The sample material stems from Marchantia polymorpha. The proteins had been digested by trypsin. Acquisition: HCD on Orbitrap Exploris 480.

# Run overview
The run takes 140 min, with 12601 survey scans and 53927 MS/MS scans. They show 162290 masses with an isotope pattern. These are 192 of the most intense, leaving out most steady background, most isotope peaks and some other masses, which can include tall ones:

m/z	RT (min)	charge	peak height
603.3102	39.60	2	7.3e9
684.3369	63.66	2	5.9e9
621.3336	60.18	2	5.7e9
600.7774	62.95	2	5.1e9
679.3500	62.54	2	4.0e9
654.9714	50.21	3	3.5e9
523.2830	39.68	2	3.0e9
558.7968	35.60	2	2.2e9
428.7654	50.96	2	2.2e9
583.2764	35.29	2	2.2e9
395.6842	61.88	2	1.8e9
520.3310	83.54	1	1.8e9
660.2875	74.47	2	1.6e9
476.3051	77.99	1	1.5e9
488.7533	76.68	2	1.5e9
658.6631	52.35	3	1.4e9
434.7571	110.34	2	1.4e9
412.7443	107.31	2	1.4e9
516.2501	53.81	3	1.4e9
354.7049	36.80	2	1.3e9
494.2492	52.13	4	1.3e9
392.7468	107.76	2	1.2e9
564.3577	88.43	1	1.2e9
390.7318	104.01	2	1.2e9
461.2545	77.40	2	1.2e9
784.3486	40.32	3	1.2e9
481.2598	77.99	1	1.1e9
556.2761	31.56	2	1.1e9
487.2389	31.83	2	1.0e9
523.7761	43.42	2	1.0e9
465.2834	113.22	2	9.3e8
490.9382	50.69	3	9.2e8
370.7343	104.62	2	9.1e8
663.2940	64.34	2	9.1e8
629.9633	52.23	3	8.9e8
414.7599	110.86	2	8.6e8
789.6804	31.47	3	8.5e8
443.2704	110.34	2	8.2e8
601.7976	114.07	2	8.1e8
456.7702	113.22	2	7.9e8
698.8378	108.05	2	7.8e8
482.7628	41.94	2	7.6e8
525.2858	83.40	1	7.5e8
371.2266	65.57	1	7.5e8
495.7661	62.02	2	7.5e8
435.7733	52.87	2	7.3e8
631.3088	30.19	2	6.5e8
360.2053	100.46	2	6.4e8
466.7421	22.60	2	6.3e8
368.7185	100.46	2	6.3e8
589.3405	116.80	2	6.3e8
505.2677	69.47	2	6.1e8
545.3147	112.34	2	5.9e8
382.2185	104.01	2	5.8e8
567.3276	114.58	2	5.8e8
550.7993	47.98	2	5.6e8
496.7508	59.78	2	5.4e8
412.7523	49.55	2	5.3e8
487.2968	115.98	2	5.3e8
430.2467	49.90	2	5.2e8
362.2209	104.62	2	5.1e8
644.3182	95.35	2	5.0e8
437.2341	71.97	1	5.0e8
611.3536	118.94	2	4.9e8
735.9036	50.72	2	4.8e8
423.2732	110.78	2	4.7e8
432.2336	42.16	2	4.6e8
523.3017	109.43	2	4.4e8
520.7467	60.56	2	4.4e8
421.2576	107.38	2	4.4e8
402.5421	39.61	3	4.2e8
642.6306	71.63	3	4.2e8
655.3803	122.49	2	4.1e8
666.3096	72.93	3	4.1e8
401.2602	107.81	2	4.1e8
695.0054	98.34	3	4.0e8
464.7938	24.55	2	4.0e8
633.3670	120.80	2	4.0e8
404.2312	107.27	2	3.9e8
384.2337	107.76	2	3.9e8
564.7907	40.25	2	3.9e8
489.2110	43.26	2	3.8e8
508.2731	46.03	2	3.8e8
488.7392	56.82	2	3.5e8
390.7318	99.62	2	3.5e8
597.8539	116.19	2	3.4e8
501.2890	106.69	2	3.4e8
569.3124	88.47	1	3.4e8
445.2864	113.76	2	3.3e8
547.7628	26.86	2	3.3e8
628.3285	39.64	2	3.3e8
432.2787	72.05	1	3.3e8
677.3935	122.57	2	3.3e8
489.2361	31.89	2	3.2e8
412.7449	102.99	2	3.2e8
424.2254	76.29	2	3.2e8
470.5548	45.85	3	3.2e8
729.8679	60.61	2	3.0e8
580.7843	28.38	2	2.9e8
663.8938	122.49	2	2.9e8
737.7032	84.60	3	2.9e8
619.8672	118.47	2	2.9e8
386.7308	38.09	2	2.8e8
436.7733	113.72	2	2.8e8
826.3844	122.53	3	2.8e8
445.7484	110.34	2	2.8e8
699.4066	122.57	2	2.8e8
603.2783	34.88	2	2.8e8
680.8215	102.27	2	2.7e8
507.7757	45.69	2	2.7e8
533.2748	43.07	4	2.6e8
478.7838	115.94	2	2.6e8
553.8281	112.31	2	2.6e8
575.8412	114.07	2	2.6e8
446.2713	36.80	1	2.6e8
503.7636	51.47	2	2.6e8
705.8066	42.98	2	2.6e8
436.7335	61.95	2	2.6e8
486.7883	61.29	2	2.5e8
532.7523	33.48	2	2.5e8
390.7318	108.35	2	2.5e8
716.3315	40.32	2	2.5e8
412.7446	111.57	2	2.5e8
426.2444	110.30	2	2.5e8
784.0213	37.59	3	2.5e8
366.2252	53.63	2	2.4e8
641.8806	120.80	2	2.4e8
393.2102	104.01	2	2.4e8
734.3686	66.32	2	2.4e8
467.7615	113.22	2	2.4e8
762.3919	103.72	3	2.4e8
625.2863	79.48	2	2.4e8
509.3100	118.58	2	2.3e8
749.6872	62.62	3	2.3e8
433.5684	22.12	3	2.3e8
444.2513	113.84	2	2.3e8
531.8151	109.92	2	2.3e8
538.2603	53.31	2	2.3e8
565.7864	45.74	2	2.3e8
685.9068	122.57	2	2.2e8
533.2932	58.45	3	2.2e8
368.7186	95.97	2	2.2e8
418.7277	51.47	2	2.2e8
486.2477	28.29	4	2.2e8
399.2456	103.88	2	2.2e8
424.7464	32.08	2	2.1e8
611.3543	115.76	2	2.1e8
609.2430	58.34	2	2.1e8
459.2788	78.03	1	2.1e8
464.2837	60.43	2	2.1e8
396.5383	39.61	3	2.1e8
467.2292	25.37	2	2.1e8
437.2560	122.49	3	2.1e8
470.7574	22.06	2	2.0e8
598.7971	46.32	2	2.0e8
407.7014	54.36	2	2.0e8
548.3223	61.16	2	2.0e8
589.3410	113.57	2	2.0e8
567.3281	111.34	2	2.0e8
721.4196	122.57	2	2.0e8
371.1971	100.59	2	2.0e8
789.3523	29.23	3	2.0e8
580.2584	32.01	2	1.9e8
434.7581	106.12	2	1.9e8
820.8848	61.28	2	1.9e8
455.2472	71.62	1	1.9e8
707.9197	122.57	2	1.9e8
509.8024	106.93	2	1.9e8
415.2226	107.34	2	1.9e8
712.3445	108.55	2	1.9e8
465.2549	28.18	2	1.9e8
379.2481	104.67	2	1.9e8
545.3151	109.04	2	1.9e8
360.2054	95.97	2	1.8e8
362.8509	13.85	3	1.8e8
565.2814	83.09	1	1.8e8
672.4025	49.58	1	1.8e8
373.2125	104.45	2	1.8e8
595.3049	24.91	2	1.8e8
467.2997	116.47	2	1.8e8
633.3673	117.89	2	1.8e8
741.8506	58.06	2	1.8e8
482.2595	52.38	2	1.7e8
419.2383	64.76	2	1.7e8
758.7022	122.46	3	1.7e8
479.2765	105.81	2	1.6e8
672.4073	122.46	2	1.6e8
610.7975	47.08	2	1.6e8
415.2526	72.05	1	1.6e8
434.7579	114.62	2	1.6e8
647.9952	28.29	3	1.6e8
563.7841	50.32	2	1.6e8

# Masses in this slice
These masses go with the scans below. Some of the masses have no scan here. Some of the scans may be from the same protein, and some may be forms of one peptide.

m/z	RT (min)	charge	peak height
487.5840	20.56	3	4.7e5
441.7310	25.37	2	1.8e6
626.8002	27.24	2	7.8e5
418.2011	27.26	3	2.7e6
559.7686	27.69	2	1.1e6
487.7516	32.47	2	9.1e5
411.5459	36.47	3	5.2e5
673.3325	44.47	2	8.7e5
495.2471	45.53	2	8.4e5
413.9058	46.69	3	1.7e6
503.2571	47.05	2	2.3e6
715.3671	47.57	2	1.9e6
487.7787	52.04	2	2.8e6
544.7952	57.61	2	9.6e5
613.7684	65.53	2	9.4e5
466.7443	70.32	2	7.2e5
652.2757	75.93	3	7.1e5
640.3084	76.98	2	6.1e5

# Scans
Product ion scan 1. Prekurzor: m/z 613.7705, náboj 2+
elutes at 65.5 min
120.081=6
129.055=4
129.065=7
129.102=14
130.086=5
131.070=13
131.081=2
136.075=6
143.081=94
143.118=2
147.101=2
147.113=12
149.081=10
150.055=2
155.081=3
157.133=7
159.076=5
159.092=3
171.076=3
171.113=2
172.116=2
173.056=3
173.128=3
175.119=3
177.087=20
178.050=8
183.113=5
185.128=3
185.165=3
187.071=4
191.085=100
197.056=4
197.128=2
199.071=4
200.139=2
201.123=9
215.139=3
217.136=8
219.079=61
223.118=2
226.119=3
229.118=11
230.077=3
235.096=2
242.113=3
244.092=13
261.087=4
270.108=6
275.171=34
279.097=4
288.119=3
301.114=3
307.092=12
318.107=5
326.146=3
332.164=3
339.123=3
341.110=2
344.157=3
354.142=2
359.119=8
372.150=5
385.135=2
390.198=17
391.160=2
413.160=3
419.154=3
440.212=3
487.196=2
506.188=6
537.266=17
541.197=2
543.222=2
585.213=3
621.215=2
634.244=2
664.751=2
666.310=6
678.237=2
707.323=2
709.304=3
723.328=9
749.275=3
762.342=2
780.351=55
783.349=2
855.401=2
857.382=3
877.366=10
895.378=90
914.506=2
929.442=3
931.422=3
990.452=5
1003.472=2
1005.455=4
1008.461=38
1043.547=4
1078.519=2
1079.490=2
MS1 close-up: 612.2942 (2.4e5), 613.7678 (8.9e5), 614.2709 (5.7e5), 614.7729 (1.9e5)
Peak assignments: 147.113 y1+ +K, 275.171 y3+ +GA, 390.198 y4+ +D, 537.266 y5+ +F, 666.310 y6+ +E, 723.328 y7+ +G, 780.351 y8+ +G, 895.378 y9+ +D, 1008.461 y10+ +I, 219.079 b2+ +SM, 332.164 b3+ +I, 129.102 y1-H2O+, 130.086 y1-NH3+, 200.139 y2-H2O+, 201.123 y2-NH3+, 762.342 y8-H2O+, 877.366 y9-H2O+, 990.452 y10-H2O+, 543.222 b6-H2O+, 191.085 a2+, 129.065 internal GA, 159.076 internal GE-CO, 173.056 internal DG, 187.071 internal GE, 229.118 internal ID, 230.077 internal DGG, 244.092 internal GGE, 359.119 internal DGGE, 391.160 internal GGEF, 120.081 Imm-F
Top candidate: SMIDGGEFDGAK (confidence 99%)
Source protein: NADPH-protochlorophyllide oxidoreductase (AXG93_3825s1070, A0A176W842)

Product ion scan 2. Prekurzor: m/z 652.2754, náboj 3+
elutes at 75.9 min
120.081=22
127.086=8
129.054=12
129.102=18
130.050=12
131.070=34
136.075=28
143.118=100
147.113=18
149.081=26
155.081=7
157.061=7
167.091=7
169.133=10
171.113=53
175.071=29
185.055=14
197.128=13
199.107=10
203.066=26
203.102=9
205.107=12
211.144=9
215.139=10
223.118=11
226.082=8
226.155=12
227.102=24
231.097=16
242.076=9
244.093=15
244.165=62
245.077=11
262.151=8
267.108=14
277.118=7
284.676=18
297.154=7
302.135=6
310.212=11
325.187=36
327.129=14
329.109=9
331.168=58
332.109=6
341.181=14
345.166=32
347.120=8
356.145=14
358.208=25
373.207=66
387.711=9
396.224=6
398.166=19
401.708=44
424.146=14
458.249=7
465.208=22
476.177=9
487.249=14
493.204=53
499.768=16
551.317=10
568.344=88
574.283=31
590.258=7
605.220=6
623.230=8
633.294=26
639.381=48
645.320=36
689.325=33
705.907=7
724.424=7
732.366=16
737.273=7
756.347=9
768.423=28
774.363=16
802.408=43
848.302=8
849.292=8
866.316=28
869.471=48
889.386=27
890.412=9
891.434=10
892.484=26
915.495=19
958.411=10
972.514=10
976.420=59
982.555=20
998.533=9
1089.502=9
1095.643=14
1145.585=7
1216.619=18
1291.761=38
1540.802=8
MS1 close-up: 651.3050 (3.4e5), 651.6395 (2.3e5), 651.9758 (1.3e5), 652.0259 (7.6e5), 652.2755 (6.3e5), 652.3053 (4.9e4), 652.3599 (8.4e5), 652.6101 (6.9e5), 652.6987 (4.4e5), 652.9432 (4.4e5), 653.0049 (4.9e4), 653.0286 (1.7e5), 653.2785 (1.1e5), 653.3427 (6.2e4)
Peak assignments: 147.113 y1+ +K, 373.207 y3+ +PE, 487.249 y4+ +N, 574.283 y5+ +S, 645.320 y6+ +A, 774.363 y7+ +E, 889.386 y8+ +D, 976.420 y9+ +S, 1089.502 y10+ +L, 203.066 b2+ +DS, 347.120 b4+ +GS, 623.230 b6+ +FE, 737.273 b7+ +N, 866.316 b8+ +E, 129.102 y1-H2O+, 756.347 y7-H2O+, 958.411 y9-H2O+, 185.055 b2-H2O+, 242.076 b3-H2O+, 329.109 b4-H2O+, 476.177 b5-H2O+, 605.220 b6-H2O+, 848.302 b8-H2O+, 849.292 b8-NH3+, 175.071 a2+, 332.109 internal SDE, 120.081 Imm-F
Top candidate: DSGSFENELSDEASNPEK (confidence 98%)
Source protein: NADPH-protochlorophyllide oxidoreductase (AXG93_3825s1070, A0A176W842)
Likely interfering peptide: VAPEEHPVLLTEAPLNPK (3+, m/z 652.03): 171.113 b2+, 244.165 y2+, 358.208 y3+, 568.344 y5+, 639.381 y6+, 768.423 y7+, 869.471 y8+, 972.514 b9+, 982.555 y9+, 1095.643 y10+, 1291.761 y12+

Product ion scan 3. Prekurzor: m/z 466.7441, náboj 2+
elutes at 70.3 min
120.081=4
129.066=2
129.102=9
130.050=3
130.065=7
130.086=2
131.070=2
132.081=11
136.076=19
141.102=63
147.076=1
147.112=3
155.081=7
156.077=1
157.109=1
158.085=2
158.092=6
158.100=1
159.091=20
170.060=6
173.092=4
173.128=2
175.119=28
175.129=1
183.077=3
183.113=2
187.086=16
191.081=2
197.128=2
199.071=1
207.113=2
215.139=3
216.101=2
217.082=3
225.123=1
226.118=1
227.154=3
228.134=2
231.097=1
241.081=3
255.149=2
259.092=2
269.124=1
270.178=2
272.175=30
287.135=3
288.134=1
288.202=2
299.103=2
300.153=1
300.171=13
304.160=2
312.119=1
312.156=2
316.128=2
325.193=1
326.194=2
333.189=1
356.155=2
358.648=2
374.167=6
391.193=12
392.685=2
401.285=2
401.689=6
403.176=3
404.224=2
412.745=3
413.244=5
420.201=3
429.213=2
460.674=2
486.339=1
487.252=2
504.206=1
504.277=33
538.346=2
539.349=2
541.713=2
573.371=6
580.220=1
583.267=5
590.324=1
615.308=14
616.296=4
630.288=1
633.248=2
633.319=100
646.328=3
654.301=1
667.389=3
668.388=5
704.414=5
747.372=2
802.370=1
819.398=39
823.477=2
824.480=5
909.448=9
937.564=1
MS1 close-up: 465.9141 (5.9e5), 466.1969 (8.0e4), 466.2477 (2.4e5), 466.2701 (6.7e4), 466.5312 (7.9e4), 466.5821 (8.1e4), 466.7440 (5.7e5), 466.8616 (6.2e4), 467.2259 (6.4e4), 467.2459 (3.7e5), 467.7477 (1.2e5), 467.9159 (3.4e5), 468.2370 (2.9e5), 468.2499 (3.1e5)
Peak assignments: 175.119 y1+ +R, 304.160 y2+ +E, 391.193 y3+ +S, 504.277 y4+ +L, 633.319 y5+ +E, 819.398 y6+ +W, 300.171 b2+ +LW, 429.213 b3+ +E, 157.109 y1-H2O+, 158.092 y1-NH3+, 287.135 y2-NH3+, 374.167 y3-NH3+, 487.252 y4-NH3+, 615.308 y5-H2O+, 616.296 y5-NH3+, 802.370 y6-NH3+, 401.689 y6-NH3++, 272.175 a2+, 199.071 internal SE-H2O, 217.082 internal SE, 288.134 internal WE-CO, 316.128 internal WE, 159.091 Imm-W
Top candidate: LWELSER (confidence 99%)
Source protein: NADPH-protochlorophyllide oxidoreductase (AXG93_3825s1070, A0A176W842)

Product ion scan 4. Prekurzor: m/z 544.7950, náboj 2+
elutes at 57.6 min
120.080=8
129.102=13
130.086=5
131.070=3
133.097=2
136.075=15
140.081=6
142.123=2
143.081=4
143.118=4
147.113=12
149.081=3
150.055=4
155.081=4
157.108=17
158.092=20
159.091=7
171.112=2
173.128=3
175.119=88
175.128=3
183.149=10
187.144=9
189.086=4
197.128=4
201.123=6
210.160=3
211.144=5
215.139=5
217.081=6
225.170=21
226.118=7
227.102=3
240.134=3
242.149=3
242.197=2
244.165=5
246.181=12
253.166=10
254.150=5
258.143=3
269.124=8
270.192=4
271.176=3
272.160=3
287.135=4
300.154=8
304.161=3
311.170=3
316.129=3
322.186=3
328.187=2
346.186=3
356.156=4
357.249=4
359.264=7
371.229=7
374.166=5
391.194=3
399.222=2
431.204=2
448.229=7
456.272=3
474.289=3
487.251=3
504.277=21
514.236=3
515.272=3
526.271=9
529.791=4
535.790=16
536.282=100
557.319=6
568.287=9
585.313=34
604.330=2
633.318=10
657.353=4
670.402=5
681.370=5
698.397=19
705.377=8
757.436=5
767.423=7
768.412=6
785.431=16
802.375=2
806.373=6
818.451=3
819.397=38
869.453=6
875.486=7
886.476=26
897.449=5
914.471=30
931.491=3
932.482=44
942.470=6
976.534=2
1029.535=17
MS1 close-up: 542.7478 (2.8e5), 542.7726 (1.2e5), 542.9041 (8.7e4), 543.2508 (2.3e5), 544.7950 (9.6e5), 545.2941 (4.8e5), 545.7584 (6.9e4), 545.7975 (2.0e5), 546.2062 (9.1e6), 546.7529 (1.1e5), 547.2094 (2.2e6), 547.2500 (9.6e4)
Relative to scan 3, the neutral mass is about 156.10 Da heavier. Shared peaks include scan 3's y1+, y2+, y3+, y4+, y5+ and y6+. Shifted by that mass: that scan's b2+ to 456.272 (b3+ here), b3+ to 585.313 (b4+ here).
Peak assignments: 175.119 y1+ +R, 304.161 y2+ +E, 391.194 y3+ +S, 504.277 y4+ +L, 633.318 y5+ +E, 819.397 y6+ +W, 932.482 y7+ +L, 270.192 b2+ +RL, 456.272 b3+ +W, 585.313 b4+ +E, 698.397 b5+ +L, 785.431 b6+ +S, 914.471 b7+ +E, 157.108 y1-H2O+, 158.092 y1-NH3+, 287.135 y2-NH3+, 374.166 y3-NH3+, 487.251 y4-NH3+, 802.375 y6-NH3+, 253.166 b2-NH3+, 568.287 b4-NH3+, 681.370 b5-NH3+, 767.423 b6-H2O+, 897.449 b7-NH3+, 242.197 a2+, 557.319 a4+, 670.402 a5+, 757.436 a6+, 886.476 a7+, 535.790 p-H2O++, 536.282 p-NH3++, 173.128 internal LS-CO, 189.086 internal SE-CO, 201.123 internal LS, 217.081 internal SE, 316.129 internal WE, 159.091 Imm-W
Top candidate: RLWELSER (confidence 99%)
Source protein: NADPH-protochlorophyllide oxidoreductase (AXG93_3825s1070, A0A176W842)

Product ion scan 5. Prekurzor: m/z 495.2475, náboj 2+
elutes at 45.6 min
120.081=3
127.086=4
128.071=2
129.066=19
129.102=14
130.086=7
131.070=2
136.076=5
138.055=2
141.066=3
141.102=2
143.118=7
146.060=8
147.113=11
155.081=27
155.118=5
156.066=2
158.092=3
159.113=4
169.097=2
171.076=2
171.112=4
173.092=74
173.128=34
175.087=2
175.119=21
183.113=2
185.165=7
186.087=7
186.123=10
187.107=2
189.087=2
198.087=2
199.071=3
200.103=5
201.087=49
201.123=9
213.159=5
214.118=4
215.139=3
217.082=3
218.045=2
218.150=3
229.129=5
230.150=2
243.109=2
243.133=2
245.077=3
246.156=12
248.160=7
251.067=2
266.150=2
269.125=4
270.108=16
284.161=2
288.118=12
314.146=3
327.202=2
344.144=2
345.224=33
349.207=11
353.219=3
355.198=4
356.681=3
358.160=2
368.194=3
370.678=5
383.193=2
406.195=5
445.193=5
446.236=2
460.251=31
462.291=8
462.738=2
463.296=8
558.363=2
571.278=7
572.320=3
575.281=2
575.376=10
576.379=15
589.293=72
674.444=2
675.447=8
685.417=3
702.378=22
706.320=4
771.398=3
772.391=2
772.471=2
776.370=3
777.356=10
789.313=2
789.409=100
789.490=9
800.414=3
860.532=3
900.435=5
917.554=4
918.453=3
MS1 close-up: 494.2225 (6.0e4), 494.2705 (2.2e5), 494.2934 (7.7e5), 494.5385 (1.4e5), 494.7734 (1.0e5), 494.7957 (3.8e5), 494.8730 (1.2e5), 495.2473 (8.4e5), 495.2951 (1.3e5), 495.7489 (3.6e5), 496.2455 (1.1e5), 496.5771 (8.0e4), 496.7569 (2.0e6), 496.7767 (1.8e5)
Peak assignments: 175.119 y1+ +R, 246.156 y2+ +A, 345.224 y3+ +V, 460.251 y4+ +D, 589.293 y5+ +E, 702.378 y6+ +I, 789.409 y7+ +S, 918.453 y8+ +E, 201.087 b2+ +AE, 288.118 b3+ +S, 158.092 y1-NH3+, 229.129 y2-NH3+, 571.278 y5-H2O+, 771.398 y7-H2O+, 772.391 y7-NH3+, 900.435 y8-H2O+, 270.108 b3-H2O+, 383.193 b4-H2O+, 173.092 a2+, 143.118 internal VA-CO, 171.112 internal VA, 173.128 internal SI-CO, 183.113 internal SI-H2O, 189.087 internal ES-CO, 199.071 internal ES-H2O, 201.123 internal SI, 215.139 internal IE-CO, 217.082 internal ES, 243.133 internal IE, 245.077 internal ED, 344.144 internal EDV, 358.160 internal IED, 445.193 internal SIED
Top candidate: AESIEDVAR (confidence 99%)
Source protein: MHD1 domain-containing protein (AXG93_3415s1050, A0A176WGW9)

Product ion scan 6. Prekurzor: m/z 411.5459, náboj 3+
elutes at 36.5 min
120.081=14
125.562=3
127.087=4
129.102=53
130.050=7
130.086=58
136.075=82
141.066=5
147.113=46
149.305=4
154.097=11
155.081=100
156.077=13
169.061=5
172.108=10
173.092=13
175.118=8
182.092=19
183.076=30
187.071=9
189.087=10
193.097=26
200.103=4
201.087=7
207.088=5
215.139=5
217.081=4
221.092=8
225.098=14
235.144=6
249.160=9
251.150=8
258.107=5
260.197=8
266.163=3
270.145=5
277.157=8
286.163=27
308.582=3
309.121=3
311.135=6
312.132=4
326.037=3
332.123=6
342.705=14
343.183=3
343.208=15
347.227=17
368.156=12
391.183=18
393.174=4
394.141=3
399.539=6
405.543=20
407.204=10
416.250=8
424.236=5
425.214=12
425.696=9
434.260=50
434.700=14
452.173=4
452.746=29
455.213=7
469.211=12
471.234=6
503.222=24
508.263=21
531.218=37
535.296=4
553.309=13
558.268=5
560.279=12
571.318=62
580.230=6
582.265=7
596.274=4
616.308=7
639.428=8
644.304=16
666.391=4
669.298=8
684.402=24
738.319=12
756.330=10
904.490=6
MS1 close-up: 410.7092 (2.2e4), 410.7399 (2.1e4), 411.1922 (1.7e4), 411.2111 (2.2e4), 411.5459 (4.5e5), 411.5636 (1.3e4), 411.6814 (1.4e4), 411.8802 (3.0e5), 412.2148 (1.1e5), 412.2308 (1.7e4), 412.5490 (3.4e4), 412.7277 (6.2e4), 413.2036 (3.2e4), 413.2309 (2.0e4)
Peak assignments: 147.113 y1+ +K, 260.197 y2+ +L, 347.227 y3+ +S, 434.260 y4+ +S, 571.318 y5+ +H, 286.163 y5++, 684.402 y6+ +I, 342.705 y6++, 424.236 y7++ +Y, 904.490 y8+ +G, 452.746 y8++, 200.103 b2+ +QA, 129.102 y1-H2O+, 130.086 y1-NH3+, 416.250 y4-H2O+, 553.309 y5-H2O+, 277.157 y5-H2O++, 666.391 y6-H2O+, 508.263 y9-H2O++, 182.092 b2-H2O+, 183.076 b2-NH3+, 311.135 b3-H2O+, 368.156 b4-H2O+, 531.218 b5-H2O+, 644.304 b6-H2O+, 391.183 b7-H2O++, 434.700 b8-H2O++, 172.108 a2+, 405.543 p-H2O+++, 169.061 internal EG-H2O, 173.092 internal AE-CO, 187.071 internal EG, 193.097 internal GY-CO, 201.087 internal AE, 207.088 internal HS-H2O, 221.092 internal GY, 225.098 internal HS, 251.150 internal IH, 258.107 internal AEG, 312.132 internal HSS, 425.214 internal IHSS, 471.234 internal GYIH, 136.075 Imm-Y
Top candidate: QAEGYIHSSLK (confidence 99%)
Source protein: MHD1 domain-containing protein (AXG93_3415s1050, A0A176WGW9)

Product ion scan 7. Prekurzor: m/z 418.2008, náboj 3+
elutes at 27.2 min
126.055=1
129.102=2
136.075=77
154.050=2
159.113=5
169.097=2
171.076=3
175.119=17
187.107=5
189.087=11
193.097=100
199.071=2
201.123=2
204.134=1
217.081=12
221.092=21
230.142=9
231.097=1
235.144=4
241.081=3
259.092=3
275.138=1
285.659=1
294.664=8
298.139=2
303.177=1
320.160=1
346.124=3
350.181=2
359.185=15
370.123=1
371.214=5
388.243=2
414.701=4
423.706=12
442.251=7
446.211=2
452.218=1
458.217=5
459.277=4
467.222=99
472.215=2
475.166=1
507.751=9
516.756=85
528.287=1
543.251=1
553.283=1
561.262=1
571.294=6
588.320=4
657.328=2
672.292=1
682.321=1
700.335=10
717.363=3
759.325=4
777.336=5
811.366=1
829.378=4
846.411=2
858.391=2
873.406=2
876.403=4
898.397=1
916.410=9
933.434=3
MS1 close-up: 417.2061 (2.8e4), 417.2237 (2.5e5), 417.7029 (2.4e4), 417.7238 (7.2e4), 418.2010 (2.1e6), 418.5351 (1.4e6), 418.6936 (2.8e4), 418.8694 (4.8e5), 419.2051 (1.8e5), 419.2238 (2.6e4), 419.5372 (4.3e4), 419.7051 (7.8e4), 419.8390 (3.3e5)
Peak assignments: 175.119 y1+ +R, 388.243 y3+ +GR, 459.277 y4+ +A, 230.142 y4++, 588.320 y5+ +E, 294.664 y5++, 717.363 y6+ +E, 359.185 y6++, 846.411 y7+ +E, 423.706 y7++, 933.434 y8+ +S, 467.222 y8++, 516.756 y9++ +V, 221.092 b2+ +GY, 320.160 b3+ +V, 371.214 y3-NH3+, 442.251 y4-NH3+, 571.294 y5-NH3+, 285.659 y5-H2O++, 700.335 y6-NH3+, 350.181 y6-H2O++, 829.378 y7-NH3+, 414.701 y7-H2O++, 916.410 y8-NH3+, 458.217 y8-H2O++, 507.751 y9-H2O++, 193.097 a2+, 159.113 internal VS-CO, 169.097 internal VS-H2O, 187.107 internal VS, 189.087 internal SE-CO, 199.071 internal SE-H2O, 217.081 internal SE, 231.097 internal EE-CO, 241.081 internal EE-H2O, 259.092 internal EE, 346.124 internal SEE, 475.166 internal SEEE, 136.075 Imm-Y
Top candidate: GYVSEEEAGRR (confidence 99%)
Source protein: NADPH-protochlorophyllide oxidoreductase (AXG93_3825s1070, A0A176W842)

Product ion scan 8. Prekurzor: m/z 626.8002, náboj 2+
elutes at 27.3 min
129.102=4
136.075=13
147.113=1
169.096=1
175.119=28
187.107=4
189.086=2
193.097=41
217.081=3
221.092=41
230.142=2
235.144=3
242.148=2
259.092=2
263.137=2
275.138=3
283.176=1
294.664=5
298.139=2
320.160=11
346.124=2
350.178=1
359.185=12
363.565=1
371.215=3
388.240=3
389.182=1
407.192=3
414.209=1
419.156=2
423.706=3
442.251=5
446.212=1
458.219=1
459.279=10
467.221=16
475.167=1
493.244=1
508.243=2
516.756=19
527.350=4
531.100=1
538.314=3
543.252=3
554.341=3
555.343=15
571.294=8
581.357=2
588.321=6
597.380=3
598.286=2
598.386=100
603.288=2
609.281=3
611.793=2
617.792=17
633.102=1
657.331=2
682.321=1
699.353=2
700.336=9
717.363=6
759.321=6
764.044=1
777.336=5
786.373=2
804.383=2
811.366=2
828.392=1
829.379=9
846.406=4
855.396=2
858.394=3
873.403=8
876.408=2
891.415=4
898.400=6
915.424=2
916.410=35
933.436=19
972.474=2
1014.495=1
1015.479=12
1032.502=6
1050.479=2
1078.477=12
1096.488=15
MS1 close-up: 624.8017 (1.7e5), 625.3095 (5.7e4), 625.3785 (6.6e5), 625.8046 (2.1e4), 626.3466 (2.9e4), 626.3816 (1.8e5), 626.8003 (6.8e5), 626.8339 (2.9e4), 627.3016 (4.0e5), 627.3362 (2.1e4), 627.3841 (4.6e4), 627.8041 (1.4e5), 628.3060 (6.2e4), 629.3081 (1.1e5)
Same neutral mass as scan 7, in a different charge state and at about the same time. Recurring here: that scan's y5++, y6+, y6++, y7+, y7++, y8+, y8++ and y9++.
Peak assignments: 175.119 y1+ +R, 388.240 y3+ +GR, 459.279 y4+ +A, 588.321 y5+ +E, 294.664 y5++, 717.363 y6+ +E, 359.185 y6++, 846.406 y7+ +E, 423.706 y7++, 933.436 y8+ +S, 467.221 y8++, 1032.502 y9+ +V, 516.756 y9++, 598.286 y10++ +Y, 221.092 b2+ +GY, 320.160 b3+ +V, 407.192 b4+ +S, 1078.477 b10+, 371.215 y3-NH3+, 442.251 y4-NH3+, 571.294 y5-NH3+, 699.353 y6-H2O+, 700.336 y6-NH3+, 350.178 y6-H2O++, 828.392 y7-H2O+, 829.379 y7-NH3+, 915.424 y8-H2O+, 916.410 y8-NH3+, 458.219 y8-H2O++, 1014.495 y9-H2O+, 1015.479 y9-NH3+, 508.243 y9-NH3++, 389.182 b4-H2O+, 193.097 a2+, 1050.479 a10+, 617.792 p-H2O++, 169.096 internal VS-H2O, 187.107 internal VS, 189.086 internal SE-CO, 217.081 internal SE, 235.144 internal YV-CO, 259.092 internal EE, 263.137 internal YV, 346.124 internal SEE, 414.209 internal EAGR, 475.167 internal SEEE, 136.075 Imm-Y
Top candidate: GYVSEEEAGRR (confidence 99%)
Source protein: NADPH-protochlorophyllide oxidoreductase (AXG93_3825s1070, A0A176W842)

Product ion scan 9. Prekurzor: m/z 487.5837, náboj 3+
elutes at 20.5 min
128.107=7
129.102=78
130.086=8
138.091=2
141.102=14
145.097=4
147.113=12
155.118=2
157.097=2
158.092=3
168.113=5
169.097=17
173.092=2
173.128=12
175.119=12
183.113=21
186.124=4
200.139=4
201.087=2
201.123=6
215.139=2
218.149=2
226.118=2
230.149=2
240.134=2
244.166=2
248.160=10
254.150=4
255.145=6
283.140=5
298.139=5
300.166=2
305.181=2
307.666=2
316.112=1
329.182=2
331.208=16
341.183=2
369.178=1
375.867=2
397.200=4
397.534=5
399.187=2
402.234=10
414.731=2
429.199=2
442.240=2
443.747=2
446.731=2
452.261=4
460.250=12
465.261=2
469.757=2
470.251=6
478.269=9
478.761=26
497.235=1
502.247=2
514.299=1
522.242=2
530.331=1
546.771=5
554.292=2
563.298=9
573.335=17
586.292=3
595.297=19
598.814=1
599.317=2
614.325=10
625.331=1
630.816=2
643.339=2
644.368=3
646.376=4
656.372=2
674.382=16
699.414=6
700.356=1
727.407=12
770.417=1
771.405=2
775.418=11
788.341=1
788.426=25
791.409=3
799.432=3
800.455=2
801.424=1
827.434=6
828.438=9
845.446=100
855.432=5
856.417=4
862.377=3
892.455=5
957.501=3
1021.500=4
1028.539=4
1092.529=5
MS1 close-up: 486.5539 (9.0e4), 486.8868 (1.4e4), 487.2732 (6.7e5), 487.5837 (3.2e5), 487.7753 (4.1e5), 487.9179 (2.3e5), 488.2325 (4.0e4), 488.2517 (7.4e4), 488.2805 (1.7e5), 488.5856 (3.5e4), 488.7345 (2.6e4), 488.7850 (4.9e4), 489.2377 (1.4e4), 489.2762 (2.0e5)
Peak assignments: 147.113 y1+ +K, 218.149 y2+ +A, 305.181 y3+ +S, 402.234 y4+ +P, 530.331 y5+ +K, 644.368 y6+ +N, 791.409 y7+ +M[Oxidation], 892.455 y8+ +T, 446.731 y8++, 1021.500 y9+ +E, 1092.529 y10+ +A, 546.771 y10++, 595.297 y11++ +P, 397.200 y11+++, 630.816 y12++ +A, 201.123 b2+ +VT, 129.102 y1-H2O+, 130.086 y1-NH3+, 200.139 y2-H2O+, 727.407 y7-CH4SO+, 414.731 y8-CH4SO++, 957.501 y9-CH4SO+, 502.247 y9-H2O++, 1028.539 y10-CH4SO+, 563.298 y11-CH4SO++, 586.292 y11-H2O++, 598.814 y12-CH4SO++, 183.113 b2-H2O+, 254.150 b3-H2O+, 173.128 a2+, 244.166 a3+, 397.534 y11+++ M+1, 599.317 y12-CH4SO++ M+1
Top candidate: VTAPAETM[Oxidation]NKPSAK (confidence 99%)
Source protein: NADPH-protochlorophyllide oxidoreductase (AXG93_3825s1070, A0A176W842)

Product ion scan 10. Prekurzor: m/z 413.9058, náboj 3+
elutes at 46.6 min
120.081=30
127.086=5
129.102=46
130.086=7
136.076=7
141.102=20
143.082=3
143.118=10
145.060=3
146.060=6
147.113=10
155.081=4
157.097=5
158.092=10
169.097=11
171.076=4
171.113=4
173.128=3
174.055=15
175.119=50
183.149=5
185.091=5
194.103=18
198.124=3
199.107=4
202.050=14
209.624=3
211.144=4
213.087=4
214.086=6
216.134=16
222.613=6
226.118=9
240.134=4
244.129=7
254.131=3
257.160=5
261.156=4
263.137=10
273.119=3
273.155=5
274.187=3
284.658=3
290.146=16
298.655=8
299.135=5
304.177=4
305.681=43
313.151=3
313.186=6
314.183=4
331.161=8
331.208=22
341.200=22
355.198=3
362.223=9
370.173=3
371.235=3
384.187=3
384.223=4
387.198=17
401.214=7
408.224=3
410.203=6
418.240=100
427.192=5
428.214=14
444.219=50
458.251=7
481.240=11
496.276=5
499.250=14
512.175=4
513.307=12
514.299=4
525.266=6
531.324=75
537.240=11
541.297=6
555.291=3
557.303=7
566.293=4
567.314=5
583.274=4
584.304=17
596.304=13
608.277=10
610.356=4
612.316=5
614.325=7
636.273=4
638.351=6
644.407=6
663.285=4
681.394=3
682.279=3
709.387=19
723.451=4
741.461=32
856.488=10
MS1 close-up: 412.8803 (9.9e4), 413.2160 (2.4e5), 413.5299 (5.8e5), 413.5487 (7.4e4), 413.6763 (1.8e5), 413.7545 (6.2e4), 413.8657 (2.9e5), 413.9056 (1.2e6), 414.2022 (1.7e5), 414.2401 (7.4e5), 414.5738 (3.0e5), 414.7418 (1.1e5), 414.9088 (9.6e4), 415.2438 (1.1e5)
Peak assignments: 175.119 y1+ +R, 274.187 y2+ +V, 331.208 y3+ +G, 418.240 y4+ +S, 209.624 y4++, 531.324 y5+ +L, 644.407 y6+ +L, 741.461 y7+ +P, 371.235 y7++, 856.488 y8+ +D, 169.097 b2+ +AP, 384.223 b4+ +SK, 499.250 b5+ +D, 596.304 b6+ +P, 298.655 b6++, 709.387 b7+ +L, 355.198 b7++, 158.092 y1-NH3+, 257.160 y2-NH3+, 314.183 y3-NH3+, 401.214 y4-NH3+, 514.299 y5-NH3+, 723.451 y7-H2O+, 481.240 b5-H2O+, 290.146 b6-NH3++, 141.102 a2+, 681.394 a7+, 129.102 internal GV-CO, 145.060 internal SG, 157.097 internal GV, 183.149 internal PL-CO, 185.091 internal PS, 198.124 internal SK-H2O, 211.144 internal PL, 213.087 internal DP, 216.134 internal SK, 244.129 internal KD, 313.151 internal SKD-H2O, 313.186 internal PSK, 331.161 internal SKD, 428.214 internal PSKD, 525.266 internal PSKDP, 638.351 internal PSKDPL
Top candidate: APSKDPLLSGVR (confidence 99%)
Source protein: Uncharacterized protein (AXG93_2294s1060, A0A176WG70)

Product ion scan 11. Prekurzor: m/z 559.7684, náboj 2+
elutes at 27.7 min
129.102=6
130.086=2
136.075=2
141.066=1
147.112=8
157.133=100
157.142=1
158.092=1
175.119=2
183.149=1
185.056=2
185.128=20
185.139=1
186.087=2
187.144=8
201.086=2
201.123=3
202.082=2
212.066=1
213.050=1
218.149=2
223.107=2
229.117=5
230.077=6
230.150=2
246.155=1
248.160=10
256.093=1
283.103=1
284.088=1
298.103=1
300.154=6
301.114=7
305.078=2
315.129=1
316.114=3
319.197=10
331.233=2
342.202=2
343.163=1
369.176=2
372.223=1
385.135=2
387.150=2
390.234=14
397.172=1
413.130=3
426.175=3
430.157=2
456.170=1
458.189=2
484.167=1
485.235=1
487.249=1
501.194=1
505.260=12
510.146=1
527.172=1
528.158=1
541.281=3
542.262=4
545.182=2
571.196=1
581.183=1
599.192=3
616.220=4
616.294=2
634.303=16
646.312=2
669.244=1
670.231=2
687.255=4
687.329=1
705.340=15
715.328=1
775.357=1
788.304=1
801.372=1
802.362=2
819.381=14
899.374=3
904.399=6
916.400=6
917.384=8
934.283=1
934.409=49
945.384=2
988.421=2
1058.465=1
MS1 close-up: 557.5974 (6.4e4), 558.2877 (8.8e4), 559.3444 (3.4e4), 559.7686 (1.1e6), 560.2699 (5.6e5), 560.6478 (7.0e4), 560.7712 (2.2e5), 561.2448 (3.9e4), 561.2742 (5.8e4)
Peak assignments: 147.112 y1+ +K, 248.160 y2+ +T, 319.197 y3+ +A, 390.234 y4+ +A, 505.260 y5+ +D, 634.303 y6+ +E, 705.340 y7+ +A, 819.381 y8+ +N, 934.409 y9+ +D, 185.128 b2+ +AI, 300.154 b3+ +D, 485.235 b5+ +NA, 129.102 y1-H2O+, 130.086 y1-NH3+, 230.150 y2-H2O+, 372.223 y4-H2O+, 487.249 y5-H2O+, 616.294 y6-H2O+, 687.329 y7-H2O+, 801.372 y8-H2O+, 802.362 y8-NH3+, 916.400 y9-H2O+, 917.384 y9-NH3+, 397.172 b4-NH3+, 157.133 a2+, 158.092 internal NA-CO, 186.087 internal NA, 201.086 internal AE, 201.123 internal ID-CO, 202.082 internal DN-CO, 229.117 internal ID, 230.077 internal DN, 298.103 internal AED-H2O, 301.114 internal DNA, 315.129 internal NAE, 316.114 internal AED, 343.163 internal IDN, 387.150 internal AEDA, 430.157 internal DNAE
Top candidate: AIDNAEDAATK (confidence 99%)
Source protein: protein-serine/threonine phosphatase (Mp_4g00910, A0AAF6B506)

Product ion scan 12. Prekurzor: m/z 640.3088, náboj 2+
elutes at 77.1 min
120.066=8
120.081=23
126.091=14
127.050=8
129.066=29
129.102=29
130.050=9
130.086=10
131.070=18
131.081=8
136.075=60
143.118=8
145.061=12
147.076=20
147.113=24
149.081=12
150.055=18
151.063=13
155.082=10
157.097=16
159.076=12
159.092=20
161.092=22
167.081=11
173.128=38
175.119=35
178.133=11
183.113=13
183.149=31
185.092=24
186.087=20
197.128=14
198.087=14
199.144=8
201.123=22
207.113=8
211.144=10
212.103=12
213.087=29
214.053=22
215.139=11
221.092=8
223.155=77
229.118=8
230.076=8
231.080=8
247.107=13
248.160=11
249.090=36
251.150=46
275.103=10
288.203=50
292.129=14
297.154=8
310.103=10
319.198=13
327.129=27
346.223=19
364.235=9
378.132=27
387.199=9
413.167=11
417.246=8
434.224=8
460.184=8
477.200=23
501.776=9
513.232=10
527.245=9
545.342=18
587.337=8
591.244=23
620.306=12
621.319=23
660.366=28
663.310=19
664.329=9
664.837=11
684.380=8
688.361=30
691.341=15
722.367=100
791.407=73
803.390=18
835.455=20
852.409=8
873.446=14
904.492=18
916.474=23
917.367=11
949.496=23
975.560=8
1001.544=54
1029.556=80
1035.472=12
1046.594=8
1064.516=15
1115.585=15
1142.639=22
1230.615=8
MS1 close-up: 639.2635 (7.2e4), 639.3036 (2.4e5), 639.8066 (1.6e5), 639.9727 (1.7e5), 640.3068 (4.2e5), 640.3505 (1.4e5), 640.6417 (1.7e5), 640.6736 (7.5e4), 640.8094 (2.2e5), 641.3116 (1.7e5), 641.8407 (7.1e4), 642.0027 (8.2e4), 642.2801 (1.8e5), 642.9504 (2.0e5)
Peak assignments: 175.119 y1+ +R, 621.319 y5+, 722.367 y6+ +T, 835.455 y7+ +I, 949.496 y8+ +N, 1064.516 y9+ +D, 145.061 b2+ +GS, 127.050 b2-H2O+, 198.087 b3-H2O+
Top candidate: GSADNITC[Methylthio]VVVR (confidence 90%)
Source protein: protein-serine/threonine phosphatase (Mp_4g00910, A0AAF6B506)

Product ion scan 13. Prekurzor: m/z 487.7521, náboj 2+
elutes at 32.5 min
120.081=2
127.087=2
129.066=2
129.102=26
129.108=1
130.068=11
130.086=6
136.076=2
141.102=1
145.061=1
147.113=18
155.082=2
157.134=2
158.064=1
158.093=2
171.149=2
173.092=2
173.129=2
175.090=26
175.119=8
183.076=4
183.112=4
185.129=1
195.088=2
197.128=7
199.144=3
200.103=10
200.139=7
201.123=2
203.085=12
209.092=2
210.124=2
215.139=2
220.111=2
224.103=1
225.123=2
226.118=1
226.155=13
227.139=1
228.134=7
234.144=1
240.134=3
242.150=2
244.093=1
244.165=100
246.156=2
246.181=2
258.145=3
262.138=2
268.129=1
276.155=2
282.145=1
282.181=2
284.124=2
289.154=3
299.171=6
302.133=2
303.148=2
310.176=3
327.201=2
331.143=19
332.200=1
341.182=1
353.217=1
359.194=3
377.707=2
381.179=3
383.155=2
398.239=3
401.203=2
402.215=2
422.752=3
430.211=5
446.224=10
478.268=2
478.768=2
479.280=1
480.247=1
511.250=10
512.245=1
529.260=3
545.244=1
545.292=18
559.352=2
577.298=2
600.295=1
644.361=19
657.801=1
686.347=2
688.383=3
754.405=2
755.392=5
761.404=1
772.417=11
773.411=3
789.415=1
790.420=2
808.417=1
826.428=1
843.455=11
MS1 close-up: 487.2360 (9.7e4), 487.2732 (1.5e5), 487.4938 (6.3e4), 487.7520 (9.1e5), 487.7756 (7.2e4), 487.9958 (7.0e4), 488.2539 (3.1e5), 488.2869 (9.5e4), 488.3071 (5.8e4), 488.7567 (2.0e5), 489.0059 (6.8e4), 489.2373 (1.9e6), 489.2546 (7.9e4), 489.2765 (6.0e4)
Peak assignments: 147.113 y1+ +K, 244.165 y2+ +P, 359.194 y3+ +D, 446.224 y4+ +S, 545.292 y5+ +V, 644.361 y6+ +V, 772.417 y7+ +Q, 843.455 y8+ +A, 203.085 b2+ +MA, 331.143 b3+ +Q, 430.211 b4+ +V, 129.102 y1-H2O+, 130.086 y1-NH3+, 226.155 y2-H2O+, 227.139 y2-NH3+, 341.182 y3-H2O+, 754.405 y7-H2O+, 755.392 y7-NH3+, 377.707 y7-H2O++, 826.428 y8-NH3+, 175.090 a2+, 303.148 a3+, 402.215 a4+, 171.149 internal VV-CO, 199.144 internal VV, 200.103 internal AQ, 200.139 internal QV-CO, 228.134 internal QV, 284.124 internal VSD-H2O, 299.171 internal AQV, 302.133 internal VSD, 327.201 internal QVV, 398.239 internal AQVV, 401.203 internal VVSD
Top candidate: MAQVVSDPK (confidence 99%)
Source protein: NADPH-protochlorophyllide oxidoreductase (AXG93_3825s1070, A0A176W842)

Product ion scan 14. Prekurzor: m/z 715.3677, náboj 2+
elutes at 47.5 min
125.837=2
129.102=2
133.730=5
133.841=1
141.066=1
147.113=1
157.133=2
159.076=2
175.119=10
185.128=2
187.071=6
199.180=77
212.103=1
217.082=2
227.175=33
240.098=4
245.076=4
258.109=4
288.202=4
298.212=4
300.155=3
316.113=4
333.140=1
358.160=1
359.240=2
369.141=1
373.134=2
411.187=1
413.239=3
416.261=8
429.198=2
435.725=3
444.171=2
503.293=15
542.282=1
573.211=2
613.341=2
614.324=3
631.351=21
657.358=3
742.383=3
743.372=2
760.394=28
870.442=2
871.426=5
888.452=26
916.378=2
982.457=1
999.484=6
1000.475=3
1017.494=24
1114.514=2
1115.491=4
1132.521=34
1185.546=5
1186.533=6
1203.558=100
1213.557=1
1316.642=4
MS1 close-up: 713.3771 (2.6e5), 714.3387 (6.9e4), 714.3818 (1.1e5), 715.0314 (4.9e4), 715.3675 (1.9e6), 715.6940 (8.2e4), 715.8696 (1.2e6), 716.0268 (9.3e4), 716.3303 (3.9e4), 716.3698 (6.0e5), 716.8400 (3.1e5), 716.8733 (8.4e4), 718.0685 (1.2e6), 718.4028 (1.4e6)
Peak assignments: 175.119 y1+ +R, 288.202 y2+ +I, 359.240 y3+ +A, 416.261 y4+ +G, 503.293 y5+ +S, 631.351 y6+ +Q, 760.394 y7+ +E, 888.452 y8+ +Q, 1017.494 y9+ +E, 1132.521 y10+ +D, 1203.558 y11+ +A, 1316.642 y12+ +I, 227.175 b2+ +LI, 298.212 b3+ +A, 413.239 b4+ +D, 542.282 b5+ +E, 613.341 y6-H2O+, 614.324 y6-NH3+, 742.383 y7-H2O+, 743.372 y7-NH3+, 870.442 y8-H2O+, 871.426 y8-NH3+, 435.725 y8-H2O++, 999.484 y9-H2O+, 1000.475 y9-NH3+, 1114.514 y10-H2O+, 1115.491 y10-NH3+, 1185.546 y11-H2O+, 1186.533 y11-NH3+, 199.180 a2+, 157.133 internal IA-CO, 159.076 internal AD-CO, 185.128 internal IA, 187.071 internal AD, 217.082 internal DE-CO, 240.098 internal EQ-H2O, 245.076 internal DE, 258.109 internal EQ, 300.155 internal IAD, 316.113 internal ADE, 373.134 internal DEQ, 429.198 internal IADE, 444.171 internal ADEQ
Top candidate: LIADEQEQSGAIR (confidence 99%)
Source protein: MHD1 domain-containing protein (AXG93_3415s1050, A0A176WGW9)

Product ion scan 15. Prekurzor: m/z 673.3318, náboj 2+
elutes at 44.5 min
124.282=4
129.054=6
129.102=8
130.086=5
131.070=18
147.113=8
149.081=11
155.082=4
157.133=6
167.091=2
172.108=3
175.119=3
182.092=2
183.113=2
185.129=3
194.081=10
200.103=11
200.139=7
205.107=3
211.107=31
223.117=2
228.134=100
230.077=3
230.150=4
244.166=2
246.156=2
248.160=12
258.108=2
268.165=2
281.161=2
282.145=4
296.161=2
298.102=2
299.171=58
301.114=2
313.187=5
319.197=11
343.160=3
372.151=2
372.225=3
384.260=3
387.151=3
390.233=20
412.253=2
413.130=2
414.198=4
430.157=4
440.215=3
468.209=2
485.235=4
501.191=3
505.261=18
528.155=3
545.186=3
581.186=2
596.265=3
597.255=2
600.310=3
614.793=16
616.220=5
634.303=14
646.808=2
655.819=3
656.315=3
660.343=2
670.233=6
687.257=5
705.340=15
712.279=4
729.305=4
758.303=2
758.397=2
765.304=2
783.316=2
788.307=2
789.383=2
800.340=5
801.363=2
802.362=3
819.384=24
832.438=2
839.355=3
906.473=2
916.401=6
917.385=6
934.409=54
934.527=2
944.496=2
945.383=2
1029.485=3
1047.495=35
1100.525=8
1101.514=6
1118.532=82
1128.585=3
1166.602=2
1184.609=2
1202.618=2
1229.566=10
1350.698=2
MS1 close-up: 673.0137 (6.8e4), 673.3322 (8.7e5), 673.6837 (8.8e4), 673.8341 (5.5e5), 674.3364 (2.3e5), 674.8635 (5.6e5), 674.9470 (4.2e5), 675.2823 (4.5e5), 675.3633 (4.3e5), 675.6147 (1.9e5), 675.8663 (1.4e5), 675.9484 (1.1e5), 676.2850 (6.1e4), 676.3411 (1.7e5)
Against scan 11, the neutral mass is about 227.13 Da heavier. Recurring here: that scan's y2+, y3+, y4+, y5+, y6+, y7+, y8+ and y9+. Moved by the same mass: scan 11's b2+ to 412.253 (b4+ here).
Peak assignments: 147.113 y1+ +K, 248.160 y2+ +T, 319.197 y3+ +A, 390.233 y4+ +A, 505.261 y5+ +D, 634.303 y6+ +E, 705.340 y7+ +A, 819.384 y8+ +N, 934.409 y9+ +D, 1047.495 y10+ +I, 1118.532 y11+ +A, 228.134 b2+ +VQ, 299.171 b3+ +A, 412.253 b4+ +I, 129.102 y1-H2O+, 130.086 y1-NH3+, 230.150 y2-H2O+, 372.225 y4-H2O+, 802.362 y8-NH3+, 916.401 y9-H2O+, 917.385 y9-NH3+, 1029.485 y10-H2O+, 1100.525 y11-H2O+, 1101.514 y11-NH3+, 1229.566 y12-NH3+, 614.793 y12-H2O++, 211.107 b2-NH3+, 281.161 b3-H2O+, 282.145 b3-NH3+, 200.139 a2+, 384.260 a4+, 157.133 internal AI-CO, 172.108 internal QA-CO, 185.129 internal AI, 200.103 internal QA, 230.077 internal DN, 258.108 internal DAA, 301.114 internal DNA, 313.187 internal QAI, 343.160 internal IDN, 387.151 internal AEDA, 414.198 internal AIDN, 430.157 internal DNAE
Top candidate: VQAIDNAEDAATK (confidence 99%)
Source protein: protein-serine/threonine phosphatase (Mp_4g00910, A0AAF6B506)

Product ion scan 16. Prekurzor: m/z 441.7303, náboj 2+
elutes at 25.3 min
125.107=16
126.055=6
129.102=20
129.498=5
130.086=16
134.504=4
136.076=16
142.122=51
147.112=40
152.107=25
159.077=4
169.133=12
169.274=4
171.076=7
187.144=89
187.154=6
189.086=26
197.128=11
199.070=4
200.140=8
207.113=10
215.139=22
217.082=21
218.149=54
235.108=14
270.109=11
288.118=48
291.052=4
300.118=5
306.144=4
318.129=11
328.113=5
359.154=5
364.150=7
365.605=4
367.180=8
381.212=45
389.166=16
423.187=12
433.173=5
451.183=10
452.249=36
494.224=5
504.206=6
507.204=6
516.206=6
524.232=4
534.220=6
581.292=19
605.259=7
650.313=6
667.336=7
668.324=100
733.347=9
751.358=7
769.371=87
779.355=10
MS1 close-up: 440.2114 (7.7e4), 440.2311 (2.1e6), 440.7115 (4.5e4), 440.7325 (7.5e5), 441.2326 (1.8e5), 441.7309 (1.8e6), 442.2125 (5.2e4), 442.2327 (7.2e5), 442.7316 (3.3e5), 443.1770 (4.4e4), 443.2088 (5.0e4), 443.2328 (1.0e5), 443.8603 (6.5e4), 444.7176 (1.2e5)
Peak assignments: 147.112 y1+ +K, 218.149 y2+ +A, 381.212 y3+ +Y, 452.249 y4+ +A, 581.292 y5+ +E, 668.324 y6+ +S, 769.371 y7+ +T, 215.139 b2+ +LT, 129.102 y1-H2O+, 130.086 y1-NH3+, 200.140 y2-H2O+, 650.313 y6-H2O+, 751.358 y7-H2O+, 197.128 b2-H2O+, 187.144 a2+, 171.076 internal TS-H2O, 189.086 internal TS, 199.070 internal SE-H2O, 207.113 internal AY-CO, 217.082 internal SE, 235.108 internal AY, 270.109 internal SEA-H2O, 288.118 internal SEA, 300.118 internal TSE-H2O, 306.144 internal AYA, 318.129 internal TSE, 364.150 internal EAY, 389.166 internal TSEA, 451.183 internal SEAY, 136.076 Imm-Y
Top candidate: LTSEAYAK (confidence 99%)
Source protein: protein-serine/threonine phosphatase (Mp_4g00910, A0AAF6B506)

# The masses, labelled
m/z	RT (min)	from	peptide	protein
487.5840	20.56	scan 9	VTAPAETM[Oxidation]NKPSAK	NADPH-protochlorophyllide oxidoreductase (A0A176W842)
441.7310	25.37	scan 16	LTSEAYAK	protein-serine/threonine phosphatase (A0AAF6B506)
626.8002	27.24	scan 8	GYVSEEEAGRR	NADPH-protochlorophyllide oxidoreductase (A0A176W842)
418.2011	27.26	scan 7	GYVSEEEAGRR	NADPH-protochlorophyllide oxidoreductase (A0A176W842)
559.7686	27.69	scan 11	AIDNAEDAATK	protein-serine/threonine phosphatase (A0AAF6B506)
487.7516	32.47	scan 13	MAQVVSDPK	NADPH-protochlorophyllide oxidoreductase (A0A176W842)
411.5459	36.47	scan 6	QAEGYIHSSLK	MHD1 domain-containing protein (A0A176WGW9)
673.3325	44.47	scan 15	VQAIDNAEDAATK	protein-serine/threonine phosphatase (A0AAF6B506)
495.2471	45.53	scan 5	AESIEDVAR	MHD1 domain-containing protein (A0A176WGW9)
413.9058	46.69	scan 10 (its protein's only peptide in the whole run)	APSKDPLLSGVR	Uncharacterized protein (A0A176WG70) (rests on one peptide)
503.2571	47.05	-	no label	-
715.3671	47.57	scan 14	LIADEQEQSGAIR	MHD1 domain-containing protein (A0A176WGW9)
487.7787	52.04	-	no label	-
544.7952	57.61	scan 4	RLWELSER	NADPH-protochlorophyllide oxidoreductase (A0A176W842)
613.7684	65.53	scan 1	SMIDGGEFDGAK	NADPH-protochlorophyllide oxidoreductase (A0A176W842)
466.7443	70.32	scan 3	LWELSER	NADPH-protochlorophyllide oxidoreductase (A0A176W842)
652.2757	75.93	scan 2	DSGSFENELSDEASNPEK	NADPH-protochlorophyllide oxidoreductase (A0A176W842)
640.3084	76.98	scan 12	GSADNITC[Methylthio]VVVR	protein-serine/threonine phosphatase (A0AAF6B506)

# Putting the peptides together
- Scans 1, 2, 3, 4, 7, 8, 9 and 13: 7 peptides of NADPH-protochlorophyllide oxidoreductase (AXG93_3825s1070, A0A176W842). These scans cover residues 71-84, 264-275, 338-357, 370-387 and 390-397 of its 402 residues.
- Scans 5, 6 and 14: 3 peptides of MHD1 domain-containing protein (AXG93_3415s1050, A0A176WGW9). These scans cover residues 646-658, 669-679 and 707-715 of its 1253 residues.
- Scans 11, 12, 15 and 16: 4 peptides of protein-serine/threonine phosphatase (Mp_4g00910, A0AAF6B506). These scans cover residues 246-278 of its 287 residues.